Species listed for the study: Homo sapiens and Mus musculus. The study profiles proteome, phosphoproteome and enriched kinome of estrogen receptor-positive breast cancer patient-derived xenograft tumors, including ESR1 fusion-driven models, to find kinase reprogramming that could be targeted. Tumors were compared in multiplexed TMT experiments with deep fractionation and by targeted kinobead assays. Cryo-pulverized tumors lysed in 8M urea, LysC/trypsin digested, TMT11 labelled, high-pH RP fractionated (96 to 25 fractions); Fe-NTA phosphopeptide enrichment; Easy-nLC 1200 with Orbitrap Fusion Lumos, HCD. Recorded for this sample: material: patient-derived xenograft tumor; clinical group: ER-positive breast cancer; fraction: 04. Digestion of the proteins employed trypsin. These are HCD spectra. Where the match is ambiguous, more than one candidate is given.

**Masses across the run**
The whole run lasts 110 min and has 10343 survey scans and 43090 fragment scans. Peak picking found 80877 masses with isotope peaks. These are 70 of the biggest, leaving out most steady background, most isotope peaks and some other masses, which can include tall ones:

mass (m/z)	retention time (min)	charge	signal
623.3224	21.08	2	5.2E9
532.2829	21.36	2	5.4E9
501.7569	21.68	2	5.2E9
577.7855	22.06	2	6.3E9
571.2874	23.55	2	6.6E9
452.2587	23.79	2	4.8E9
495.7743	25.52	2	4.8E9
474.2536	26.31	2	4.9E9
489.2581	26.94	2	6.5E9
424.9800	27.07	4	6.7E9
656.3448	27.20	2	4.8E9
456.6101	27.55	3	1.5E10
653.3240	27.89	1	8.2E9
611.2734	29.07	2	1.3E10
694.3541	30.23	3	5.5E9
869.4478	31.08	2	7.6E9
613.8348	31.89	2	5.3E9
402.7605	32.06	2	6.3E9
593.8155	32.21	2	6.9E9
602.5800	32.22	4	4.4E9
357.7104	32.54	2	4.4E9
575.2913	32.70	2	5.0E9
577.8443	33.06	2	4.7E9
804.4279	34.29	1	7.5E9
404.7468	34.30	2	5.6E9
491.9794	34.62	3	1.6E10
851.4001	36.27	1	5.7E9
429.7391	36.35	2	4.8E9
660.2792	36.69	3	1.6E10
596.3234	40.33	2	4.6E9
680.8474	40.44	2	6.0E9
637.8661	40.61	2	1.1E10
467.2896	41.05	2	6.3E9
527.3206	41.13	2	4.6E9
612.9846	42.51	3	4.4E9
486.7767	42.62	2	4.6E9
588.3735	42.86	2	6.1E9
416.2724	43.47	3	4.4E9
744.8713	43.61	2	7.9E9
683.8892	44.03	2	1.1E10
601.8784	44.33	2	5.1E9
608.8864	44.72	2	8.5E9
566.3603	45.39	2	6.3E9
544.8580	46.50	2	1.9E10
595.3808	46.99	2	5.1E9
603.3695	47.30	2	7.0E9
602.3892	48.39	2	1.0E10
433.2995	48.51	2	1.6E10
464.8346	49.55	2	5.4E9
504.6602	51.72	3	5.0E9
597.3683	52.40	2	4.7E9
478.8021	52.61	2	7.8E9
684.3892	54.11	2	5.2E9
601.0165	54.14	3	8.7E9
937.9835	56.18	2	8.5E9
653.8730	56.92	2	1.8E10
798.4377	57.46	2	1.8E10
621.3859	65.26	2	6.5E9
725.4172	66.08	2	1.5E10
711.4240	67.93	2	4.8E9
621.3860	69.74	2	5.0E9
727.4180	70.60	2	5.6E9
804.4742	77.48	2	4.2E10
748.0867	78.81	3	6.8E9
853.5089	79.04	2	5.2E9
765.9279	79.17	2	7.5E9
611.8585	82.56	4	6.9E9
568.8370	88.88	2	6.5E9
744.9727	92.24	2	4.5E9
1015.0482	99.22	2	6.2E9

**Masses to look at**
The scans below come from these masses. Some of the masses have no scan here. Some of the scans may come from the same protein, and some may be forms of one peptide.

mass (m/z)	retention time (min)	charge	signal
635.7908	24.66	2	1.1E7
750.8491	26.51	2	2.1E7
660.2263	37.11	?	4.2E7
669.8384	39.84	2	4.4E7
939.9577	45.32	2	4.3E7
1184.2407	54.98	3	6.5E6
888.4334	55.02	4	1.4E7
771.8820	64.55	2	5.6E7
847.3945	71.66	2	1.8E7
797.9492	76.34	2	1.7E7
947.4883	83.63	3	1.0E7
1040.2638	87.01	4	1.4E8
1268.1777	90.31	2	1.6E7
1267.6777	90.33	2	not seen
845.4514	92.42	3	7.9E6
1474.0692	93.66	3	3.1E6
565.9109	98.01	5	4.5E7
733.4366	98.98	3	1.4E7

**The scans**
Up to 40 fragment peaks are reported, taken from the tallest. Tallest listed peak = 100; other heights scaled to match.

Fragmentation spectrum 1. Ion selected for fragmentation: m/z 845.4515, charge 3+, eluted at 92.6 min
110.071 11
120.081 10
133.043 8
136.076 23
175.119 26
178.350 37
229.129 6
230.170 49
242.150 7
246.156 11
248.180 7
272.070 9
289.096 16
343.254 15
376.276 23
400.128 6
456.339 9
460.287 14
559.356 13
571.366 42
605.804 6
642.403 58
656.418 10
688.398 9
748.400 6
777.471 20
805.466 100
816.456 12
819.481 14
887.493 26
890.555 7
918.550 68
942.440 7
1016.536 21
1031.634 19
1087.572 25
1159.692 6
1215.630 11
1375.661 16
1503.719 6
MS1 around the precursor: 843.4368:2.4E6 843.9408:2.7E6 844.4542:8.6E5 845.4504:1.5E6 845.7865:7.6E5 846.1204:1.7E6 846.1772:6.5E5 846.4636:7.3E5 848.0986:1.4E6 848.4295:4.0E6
Peak assignments:
mz,ion
175.119,y1
246.156,y2
460.287,y4
559.356,y5
688.398,y6
816.456,y7
887.493,y8
1016.536,y9
1087.572,y10
1215.630,y11
1375.661,y12
1503.719,y13
343.254,b1
456.339,b2
571.366,b3
642.403,b4
805.466,b5
918.550,b6
1031.634,b7
1159.692,b8
229.129,y2-NH3
777.471,a5
890.555,a6
242.150,int. IQ
289.096,int. QC[+57.0215]
133.043,immonium C(cam)
136.076,immonium Y
230.170,tag ion
Interpretation: [+229.1629]-LIDAYIIQC[+57.0215]QAEAQEVTIAR
Confidence: fairly confident
Competing matches: none

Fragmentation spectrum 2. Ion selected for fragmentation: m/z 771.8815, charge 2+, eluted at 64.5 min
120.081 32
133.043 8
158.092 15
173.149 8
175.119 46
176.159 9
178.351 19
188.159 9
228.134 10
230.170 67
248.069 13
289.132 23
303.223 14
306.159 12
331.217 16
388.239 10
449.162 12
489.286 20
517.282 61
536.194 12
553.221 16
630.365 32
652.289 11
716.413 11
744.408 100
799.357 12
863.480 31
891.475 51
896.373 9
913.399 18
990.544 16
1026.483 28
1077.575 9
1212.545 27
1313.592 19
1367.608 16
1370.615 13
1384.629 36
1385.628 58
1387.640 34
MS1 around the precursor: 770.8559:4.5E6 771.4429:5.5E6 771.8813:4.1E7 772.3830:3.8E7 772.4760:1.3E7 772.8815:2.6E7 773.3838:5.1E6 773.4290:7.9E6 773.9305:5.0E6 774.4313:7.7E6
Peak assignments:
mz,ion
175.119,y1
306.159,y2
553.221,y4
652.289,y5
799.357,y6
913.399,y7
1026.483,y8
1212.545,y10
331.217,b1
388.239,b2
517.282,b3
630.365,b4
744.408,b5
891.475,b6
990.544,b7
1077.575,b8
158.092,y1-NH3
289.132,y2-NH3
449.162,y3-NH3
536.194,y4-NH3
896.373,y7-NH3
303.223,a1
489.286,a3
716.413,a5
863.480,a6
228.134,int. LN
248.069,int. SC[+57.0215]
120.081,immonium F
133.043,immonium C(cam)
230.170,tag ion
Interpretation: [+229.1629]-TGELNFVSC[+57.0215]MR
Confidence: confident
Competing matches: none
From: Ester hydrolase C11orf54 homolog (Q91V76, Mus musculus)

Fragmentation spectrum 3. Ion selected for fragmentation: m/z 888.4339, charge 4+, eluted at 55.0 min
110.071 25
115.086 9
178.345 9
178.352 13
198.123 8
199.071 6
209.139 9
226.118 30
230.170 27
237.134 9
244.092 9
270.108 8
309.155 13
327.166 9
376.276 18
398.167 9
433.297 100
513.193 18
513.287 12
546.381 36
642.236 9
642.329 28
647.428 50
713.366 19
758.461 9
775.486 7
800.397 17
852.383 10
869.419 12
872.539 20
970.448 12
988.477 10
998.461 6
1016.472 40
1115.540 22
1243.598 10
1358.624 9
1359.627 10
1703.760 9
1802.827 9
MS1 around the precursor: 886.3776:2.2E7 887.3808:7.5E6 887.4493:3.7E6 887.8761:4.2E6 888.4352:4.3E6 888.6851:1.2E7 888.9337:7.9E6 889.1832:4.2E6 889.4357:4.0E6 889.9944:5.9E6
Peak assignments:
mz,ion
376.276,y1
433.297,y2
546.381,y3
647.428,y4
775.486,y5
872.539,y6
513.287,b3
642.329,b4
713.366,b5
800.397,b6
1016.472,b8
1115.540,b9
1243.598,b10
1358.624,b11
758.461,y5-NH3
869.419,b7-H2O
998.461,b8-H2O
988.477,a8
198.123,int. PQ-CO
209.139,int. VH-CO
226.118,int. PQ
237.134,int. VH
244.092,int. QD
270.108,int. PGD
309.155,int. PQT-H2O
327.166,int. PQT
398.167,int. PGDQ
513.193,int. PGDQD
642.236,int. PGDQDE
110.071,immonium H
230.170,tag ion
1359.627,b11 iso1
Interpretation: [+229.1629]-GPEEASSEVQDTNEVHVPGDQDEPQTLGK[+229.1629]
Confidence: confident
Competing matches: none
From: PWWP domain-containing protein 2A (PWWP2A, Q96N64, Homo sapiens)

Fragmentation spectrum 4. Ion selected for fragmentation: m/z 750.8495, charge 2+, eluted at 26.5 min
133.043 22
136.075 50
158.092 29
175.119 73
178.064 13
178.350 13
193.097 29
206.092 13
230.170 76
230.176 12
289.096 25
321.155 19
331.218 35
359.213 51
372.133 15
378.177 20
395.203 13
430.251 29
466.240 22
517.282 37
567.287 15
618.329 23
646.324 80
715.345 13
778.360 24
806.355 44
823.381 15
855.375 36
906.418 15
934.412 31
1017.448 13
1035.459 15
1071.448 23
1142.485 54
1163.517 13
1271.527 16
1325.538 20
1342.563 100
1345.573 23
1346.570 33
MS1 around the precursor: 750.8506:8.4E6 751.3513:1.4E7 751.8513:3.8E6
Peak assignments:
mz,ion
175.119,y1
395.203,y3
466.240,y4
567.287,y5
855.375,y7
1071.448,y9
1142.485,y10
359.213,b1
430.251,b2
517.282,b3
646.324,b4
806.355,b5
934.412,b6
1035.459,b7
1163.517,b9
158.092,y1-NH3
321.155,y2-NH3
378.177,y3-NH3
1017.448,b7-H2O
331.218,a1
618.329,a4
778.360,a5
906.418,a6
289.096,int. C[+57.0215]Q
133.043,immonium C(cam)
136.075,immonium Y
230.170,tag ion
Interpretation: [+229.1629]-EASEC[+57.0215]QTAGYR
Confidence: confident
Competing matches: none
From: Complement component C7 (C7, D3YXF5, Mus musculus)

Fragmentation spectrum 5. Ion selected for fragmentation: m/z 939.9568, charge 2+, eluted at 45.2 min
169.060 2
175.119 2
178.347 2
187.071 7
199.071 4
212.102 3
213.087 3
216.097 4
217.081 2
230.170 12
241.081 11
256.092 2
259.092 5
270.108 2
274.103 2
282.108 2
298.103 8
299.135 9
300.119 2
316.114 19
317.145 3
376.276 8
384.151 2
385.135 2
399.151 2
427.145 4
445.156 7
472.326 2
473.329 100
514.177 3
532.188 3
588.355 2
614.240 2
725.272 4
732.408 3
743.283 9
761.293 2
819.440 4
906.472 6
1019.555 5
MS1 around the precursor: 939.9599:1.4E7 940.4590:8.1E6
Peak assignments:
mz,ion
376.276,y1
473.329,y2
588.355,y3
732.408,y5
819.440,y6
906.472,y7
1019.555,y8
259.092,b2
316.114,b3
445.156,b4
532.188,b5
761.293,b7
241.081,b2-H2O
298.103,b3-H2O
427.145,b4-H2O
514.177,b5-H2O
743.283,b7-H2O
169.060,int. EG-H2O
187.071,int. EG
199.071,int. ES-H2O
213.087,int. DP
216.097,int. SQ
217.081,int. ES
256.092,int. GES-H2O
274.103,int. GES
282.108,int. SDP-H2O
299.135,int. SQT-H2O
300.119,int. SDP
317.145,int. SQT
230.170,tag ion
Interpretation: [+42.0106]-SEGESQTVLSSGSDPK[+229.1629]
Confidence: confident
Competing matches: none
From: Nuclear receptor-binding protein (NRBP1, Q9UHY1, Homo sapiens)

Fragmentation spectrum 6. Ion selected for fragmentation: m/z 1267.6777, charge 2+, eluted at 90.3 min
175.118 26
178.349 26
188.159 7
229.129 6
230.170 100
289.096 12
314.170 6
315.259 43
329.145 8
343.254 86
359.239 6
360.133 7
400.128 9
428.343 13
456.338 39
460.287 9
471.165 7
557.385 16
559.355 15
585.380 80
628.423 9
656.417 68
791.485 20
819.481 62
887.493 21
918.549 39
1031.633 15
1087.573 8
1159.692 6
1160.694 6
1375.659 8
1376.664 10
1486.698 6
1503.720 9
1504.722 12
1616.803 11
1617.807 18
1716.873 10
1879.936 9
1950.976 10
Peak assignments:
mz,ion
175.118,y1
359.239,y3
460.287,y4
559.355,y5
887.493,y8
1087.573,y10
1375.659,y12
1503.720,y13
1616.803,y14
343.254,b1
456.338,b2
585.380,b3
656.417,b4
819.481,b5
918.549,b6
1031.633,b7
1159.692,b8
229.129,y2-NH3
1486.698,y13-NH3
315.259,a1
428.343,a2
557.385,a3
628.423,a4
791.485,a5
289.096,int. QC[+57.0215]
314.170,int. IEA
329.145,int. QAE
360.133,int. C[+57.0215]QA
230.170,tag ion
1160.694,b8 iso1
1376.664,y12 iso1
1504.722,y13 iso1
1617.807,y14 iso1
Interpretation: [+229.1629]-LIEAYVIQC[+57.0215]QAEAQEVTIAR
Confidence: confident
Competing matches: none
From: BRO1 domain-containing protein BROX (BROX, Q5VW32, Homo sapiens)

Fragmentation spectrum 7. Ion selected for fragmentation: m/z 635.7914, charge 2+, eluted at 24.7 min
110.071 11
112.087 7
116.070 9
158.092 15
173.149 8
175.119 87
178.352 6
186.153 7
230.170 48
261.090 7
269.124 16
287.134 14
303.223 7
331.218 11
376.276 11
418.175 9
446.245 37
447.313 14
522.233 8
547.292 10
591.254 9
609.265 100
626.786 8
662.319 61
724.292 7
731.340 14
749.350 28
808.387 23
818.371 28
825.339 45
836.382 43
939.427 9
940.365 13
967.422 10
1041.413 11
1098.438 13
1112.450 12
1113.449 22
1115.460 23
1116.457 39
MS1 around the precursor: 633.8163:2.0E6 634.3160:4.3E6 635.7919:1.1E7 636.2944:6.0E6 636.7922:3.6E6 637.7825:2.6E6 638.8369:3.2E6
Peak assignments:
mz,ion
175.119,y1
522.233,y4
609.265,y5
724.292,y6
825.339,y7
940.365,y8
331.218,b1
446.245,b2
547.292,b3
662.319,b4
749.350,b5
836.382,b6
967.422,b7
158.092,y1-NH3
287.134,y2-NH3
418.175,y3-NH3
591.254,y5-H2O
731.340,b5-H2O
818.371,b6-H2O
303.223,a1
808.387,a6
939.427,a7
626.786,p-H2O^2+
261.090,int. ME
112.087,immonium R-NH3
230.170,tag ion
Interpretation: [+229.1629]-TDTDSSMER
Confidence: confident
Competing matches: none
From: NEDD4-binding protein 2 (N4BP2, Q86UW6, Homo sapiens)

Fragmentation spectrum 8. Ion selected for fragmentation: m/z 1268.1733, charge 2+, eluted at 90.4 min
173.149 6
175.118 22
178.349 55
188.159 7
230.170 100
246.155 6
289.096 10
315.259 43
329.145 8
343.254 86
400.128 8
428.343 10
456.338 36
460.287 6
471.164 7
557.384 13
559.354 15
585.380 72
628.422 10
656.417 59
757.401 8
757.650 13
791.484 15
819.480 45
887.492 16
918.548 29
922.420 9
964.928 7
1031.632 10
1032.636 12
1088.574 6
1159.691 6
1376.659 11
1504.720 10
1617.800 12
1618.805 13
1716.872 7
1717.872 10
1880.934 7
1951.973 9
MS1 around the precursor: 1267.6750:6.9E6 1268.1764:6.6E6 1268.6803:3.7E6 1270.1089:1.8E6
Compared with scan 6, this peptide measures about 0.99 Da heavier. Recurring here: that scan's b5, b6, b7, b8, y1, y4, y5 and y8. Moved by the same mass: that scan's y14 to 1617.800.
Peak assignments:
mz,ion
175.118,y1
246.155,y2
460.287,y4
559.354,y5
887.492,y8
1617.800,y14
343.254,b1
456.338,b2
585.380,b3
656.417,b4
819.480,b5
918.548,b6
1031.632,b7
1159.691,b8
315.259,a1
428.343,a2
557.384,a3
628.422,a4
791.484,a5
289.096,int. QC[+57.0215]
329.145,int. EAQ
230.170,tag ion
1032.636,b7 iso1
1618.805,y14 iso1
Interpretation: [+229.1629]-LIEAYVIQC[+57.0215]Q[+0.9840]AEAQEVTIAR
Confidence: leaning
Competing matches: [+229.1629]-LIEAYVIQC[+57.0215]QAEAQEVTIAR via the M+1 peak (doubtful)
From: BRO1 domain-containing protein BROX (BROX, Q5VW32, Homo sapiens)

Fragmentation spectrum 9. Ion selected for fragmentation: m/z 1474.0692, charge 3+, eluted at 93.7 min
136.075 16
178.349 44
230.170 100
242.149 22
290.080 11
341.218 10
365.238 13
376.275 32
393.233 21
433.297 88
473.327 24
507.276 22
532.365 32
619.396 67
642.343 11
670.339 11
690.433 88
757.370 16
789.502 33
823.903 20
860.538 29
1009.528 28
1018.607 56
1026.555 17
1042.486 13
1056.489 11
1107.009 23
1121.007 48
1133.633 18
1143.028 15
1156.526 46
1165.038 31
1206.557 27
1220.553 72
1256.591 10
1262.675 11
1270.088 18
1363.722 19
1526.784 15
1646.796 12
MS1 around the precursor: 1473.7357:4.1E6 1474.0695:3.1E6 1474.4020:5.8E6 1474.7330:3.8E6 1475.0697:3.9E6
Peak assignments:
mz,ion
376.275,y1
433.297,y2
532.365,y3
619.396,y4
690.433,y5
789.502,y6
860.538,y7
1018.607,y9
1133.633,y10
1262.675,y11
1363.722,y12
1526.784,y13
393.233,b1
507.276,b2
670.339,b3
757.370,b4
1026.555,b6
1646.796,b12
823.903,b12^2+
1056.489,b16^2+
1121.007,b17^2+
1156.526,b18^2+
1220.553,b19^2+
1270.088,b20^2+
1009.528,b6-NH3
365.238,a1
642.343,a3
242.149,int. LQ
290.080,int. C[+57.0215]E
341.218,int. QVL
136.075,immonium Y
230.170,tag ion
Interpretation: [+229.1629]-YNYSLRPSGSYEFGTC[+57.0215]EAQVLQLYTEDGTAVASVGK[+229.1629] via the M+1 peak
Confidence: confident
Competing matches: none
From: Alanine--tRNA ligase, mitochondrial (AARS2, Q5JTZ9, Homo sapiens)

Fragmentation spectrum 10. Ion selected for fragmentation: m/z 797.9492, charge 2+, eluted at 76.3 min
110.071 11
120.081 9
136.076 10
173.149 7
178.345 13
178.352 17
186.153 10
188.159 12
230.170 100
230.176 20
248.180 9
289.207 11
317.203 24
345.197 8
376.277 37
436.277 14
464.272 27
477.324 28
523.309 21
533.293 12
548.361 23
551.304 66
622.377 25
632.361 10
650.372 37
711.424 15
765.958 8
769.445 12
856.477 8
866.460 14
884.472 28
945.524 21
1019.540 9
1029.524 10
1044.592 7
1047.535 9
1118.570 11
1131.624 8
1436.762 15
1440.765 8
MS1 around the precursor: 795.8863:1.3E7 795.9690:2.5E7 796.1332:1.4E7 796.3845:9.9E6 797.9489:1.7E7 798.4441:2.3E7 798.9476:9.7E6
Peak assignments:
mz,ion
376.277,y1
477.324,y2
548.361,y3
711.424,y4
945.524,y6
1044.592,y7
1131.624,y8
317.203,b1
464.272,b2
551.304,b3
650.372,b4
884.472,b6
1047.535,b7
1118.570,b8
533.293,b3-H2O
632.361,b4-H2O
866.460,b6-H2O
1029.524,b7-H2O
289.207,a1
436.277,a2
523.309,a3
622.377,a4
856.477,a6
1019.540,a7
120.081,immonium F
136.076,immonium Y
230.170,tag ion
Interpretation: [+229.1629]-SFSVFSYATK[+229.1629]
Confidence: confident
Competing matches: none
From: C-reactive protein (Crp, P14847, Mus musculus)

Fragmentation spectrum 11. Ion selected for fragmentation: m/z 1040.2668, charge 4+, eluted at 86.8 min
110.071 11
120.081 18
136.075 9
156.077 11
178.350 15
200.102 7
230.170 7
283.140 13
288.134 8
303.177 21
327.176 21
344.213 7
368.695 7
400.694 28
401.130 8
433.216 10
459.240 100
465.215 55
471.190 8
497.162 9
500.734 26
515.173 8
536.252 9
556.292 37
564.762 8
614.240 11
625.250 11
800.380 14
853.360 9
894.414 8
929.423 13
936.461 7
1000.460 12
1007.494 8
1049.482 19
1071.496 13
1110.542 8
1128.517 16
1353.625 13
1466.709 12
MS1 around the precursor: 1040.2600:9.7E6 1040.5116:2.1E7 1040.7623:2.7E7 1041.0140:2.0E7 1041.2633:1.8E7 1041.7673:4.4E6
Peak assignments: no assignments
Interpretation: not identified

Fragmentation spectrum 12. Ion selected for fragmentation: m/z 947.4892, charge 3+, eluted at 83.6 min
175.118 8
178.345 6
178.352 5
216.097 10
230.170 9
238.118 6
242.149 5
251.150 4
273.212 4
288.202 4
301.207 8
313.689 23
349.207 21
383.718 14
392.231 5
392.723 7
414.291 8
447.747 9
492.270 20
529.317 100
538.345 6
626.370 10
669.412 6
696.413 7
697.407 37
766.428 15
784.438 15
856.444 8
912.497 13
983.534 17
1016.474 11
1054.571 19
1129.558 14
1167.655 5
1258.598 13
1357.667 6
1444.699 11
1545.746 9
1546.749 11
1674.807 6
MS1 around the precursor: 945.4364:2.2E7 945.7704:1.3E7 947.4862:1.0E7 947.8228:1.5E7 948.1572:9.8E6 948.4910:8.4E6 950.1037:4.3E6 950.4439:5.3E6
Peak assignments:
mz,ion
175.118,y1
288.202,y2
538.345,y4
696.413,y6
856.444,y7
1016.474,y8
1129.558,y9
1258.598,y10
1357.667,y11
1444.699,y12
1545.746,y13
301.207,b1
414.291,b2
529.317,b3
626.370,b4
697.407,b5
784.438,b6
912.497,b7
983.534,b8
1054.571,b9
1167.655,b10
766.428,b6-H2O
273.212,a1
669.412,a5
216.097,int. SQ
242.149,int. LQ
251.150,int. HL
230.170,tag ion
1546.749,y13 iso1
Interpretation: [+229.1629]-ALDPASQAALQTSVELC[+57.0215]C[+57.0215]GTHLLR
Confidence: confident
Competing matches: none
From: Alanine--tRNA ligase, mitochondrial (AARS2, Q5JTZ9, Homo sapiens)

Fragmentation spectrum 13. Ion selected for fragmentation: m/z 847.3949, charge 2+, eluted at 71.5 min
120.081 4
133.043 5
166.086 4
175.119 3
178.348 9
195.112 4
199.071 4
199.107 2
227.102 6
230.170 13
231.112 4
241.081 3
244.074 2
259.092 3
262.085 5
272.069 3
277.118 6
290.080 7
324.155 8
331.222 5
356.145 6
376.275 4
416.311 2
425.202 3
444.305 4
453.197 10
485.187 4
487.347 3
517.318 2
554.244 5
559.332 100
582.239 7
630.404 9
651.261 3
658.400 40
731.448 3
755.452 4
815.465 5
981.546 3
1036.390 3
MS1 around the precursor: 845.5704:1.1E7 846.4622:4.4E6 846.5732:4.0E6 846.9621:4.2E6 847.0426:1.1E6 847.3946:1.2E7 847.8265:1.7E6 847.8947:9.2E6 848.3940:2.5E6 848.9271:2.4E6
Peak assignments:
mz,ion
166.086,y1
1036.390,y8
331.222,b1
444.305,b2
559.332,b3
658.400,b4
755.452,b5
981.546,b7
277.118,y2-H2O
416.311,a2
630.404,a4
195.112,int. PP
199.107,int. PE-CO
227.102,int. PE
241.081,int. EE-H2O
259.092,int. EE
262.085,int. EC[+57.0215]-CO
272.069,int. EC[+57.0215]-H2O
290.080,int. EC[+57.0215]
324.155,int. PPE
356.145,int. PEE
453.197,int. PPEE
485.187,int. PEEE
582.239,int. PPEEE
120.081,immonium F
133.043,immonium C(cam)
230.170,tag ion
Interpretation: [+229.1629]-TIDVPPEEEC[+57.0215]EF
Confidence: confident
Competing matches: none
From: Trefoil factor 1 (TFF1, P04155, Homo sapiens)

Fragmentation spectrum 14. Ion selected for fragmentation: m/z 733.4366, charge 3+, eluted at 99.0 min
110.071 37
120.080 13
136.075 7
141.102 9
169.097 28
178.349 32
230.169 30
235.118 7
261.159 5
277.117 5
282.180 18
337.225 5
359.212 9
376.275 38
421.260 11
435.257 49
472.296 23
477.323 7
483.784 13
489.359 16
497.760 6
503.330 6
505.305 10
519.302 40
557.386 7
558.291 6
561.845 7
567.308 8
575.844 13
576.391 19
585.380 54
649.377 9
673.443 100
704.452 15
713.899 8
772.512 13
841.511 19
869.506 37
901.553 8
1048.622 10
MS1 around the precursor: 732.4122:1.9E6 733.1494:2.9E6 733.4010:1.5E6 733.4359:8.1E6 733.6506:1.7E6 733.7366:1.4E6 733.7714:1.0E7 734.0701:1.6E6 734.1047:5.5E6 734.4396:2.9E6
Peak assignments:
mz,ion
376.275,y1
489.359,y2
576.391,y3
673.443,y4
337.225,y4^2+
772.512,y5
901.553,y6
1048.622,y7
359.212,b1
472.296,b2
585.380,b3
869.506,b5
435.257,b5^2+
483.784,b6^2+
519.302,b7^2+
575.844,b8^2+
649.377,b9^2+
713.899,b10^2+
557.386,a3
841.511,a5
141.102,int. PA-CO
169.097,int. PA
235.118,int. HP
261.159,int. LF
277.117,int. FE
282.180,int. PAL
558.291,int. PALFE
110.071,immonium H
120.080,immonium F
230.169,tag ion
Interpretation: [+229.1629]-ELLFHPALFEVPSLK[+229.1629]
Confidence: confident
Competing matches: none
From: Nuclear receptor-binding protein (NRBP1, Q9UHY1, Homo sapiens)

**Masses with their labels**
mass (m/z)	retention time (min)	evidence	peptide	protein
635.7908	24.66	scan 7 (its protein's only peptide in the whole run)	[+229.1629]-TDTDSSMER	N4BP2 (rests on one peptide)
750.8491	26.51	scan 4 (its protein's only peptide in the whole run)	[+229.1629]-EASEC[+57.0215]QTAGYR	C7 (rests on one peptide)
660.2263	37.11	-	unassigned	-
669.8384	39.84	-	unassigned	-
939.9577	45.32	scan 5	[+42.0106]-SEGESQTVLSSGSDPK[+229.1629]	NRBP1
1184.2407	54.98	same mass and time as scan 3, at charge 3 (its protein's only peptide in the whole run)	[+229.1629]-GPEEASSEVQDTNEVHVPGDQDEPQTLGK[+229.1629]	PWWP2A (rests on one peptide)
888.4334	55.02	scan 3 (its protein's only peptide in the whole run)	[+229.1629]-GPEEASSEVQDTNEVHVPGDQDEPQTLGK[+229.1629]	PWWP2A (rests on one peptide)
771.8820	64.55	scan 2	[+229.1629]-TGELNFVSC[+57.0215]MR	Ester hydrolase C11orf54 homolog (Q91V76)
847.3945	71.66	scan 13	[+229.1629]-TIDVPPEEEC[+57.0215]EF	TFF1
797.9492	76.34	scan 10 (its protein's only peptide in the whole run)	[+229.1629]-SFSVFSYATK[+229.1629]	Crp (rests on one peptide)
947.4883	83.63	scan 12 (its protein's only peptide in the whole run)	[+229.1629]-ALDPASQAALQTSVELC[+57.0215]C[+57.0215]GTHLLR	AARS2 (rests on one peptide)
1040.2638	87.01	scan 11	unassigned	-
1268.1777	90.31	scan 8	[+229.1629]-LIEAYVIQC[+57.0215]Q[+0.9840]AEAQEVTIAR (modification uncertain)	BROX
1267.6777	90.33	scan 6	[+229.1629]-LIEAYVIQC[+57.0215]QAEAQEVTIAR	BROX
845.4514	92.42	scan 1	[+229.1629]-LIDAYIIQC[+57.0215]QAEAQEVTIAR	-
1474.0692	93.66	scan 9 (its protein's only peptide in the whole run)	[+229.1629]-YNYSLRPSGSYEFGTC[+57.0215]EAQVLQLYTEDGTAVASVGK[+229.1629] via the M+1 peak	AARS2 (rests on one peptide)
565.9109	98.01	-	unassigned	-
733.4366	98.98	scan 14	[+229.1629]-ELLFHPALFEVPSLK[+229.1629]	NRBP1

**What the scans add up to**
- Scans 5 and 14: 2 peptides of Nuclear receptor-binding protein (NRBP1, Q9UHY1, Homo sapiens). These scans cover residues 2-17 and 320-334 of its 535 residues.
- Scans 9 and 12: 2 peptides of Alanine--tRNA ligase, mitochondrial (AARS2, Q5JTZ9, Homo sapiens). These scans cover residues 516-551 and 733-756 of its 985 residues.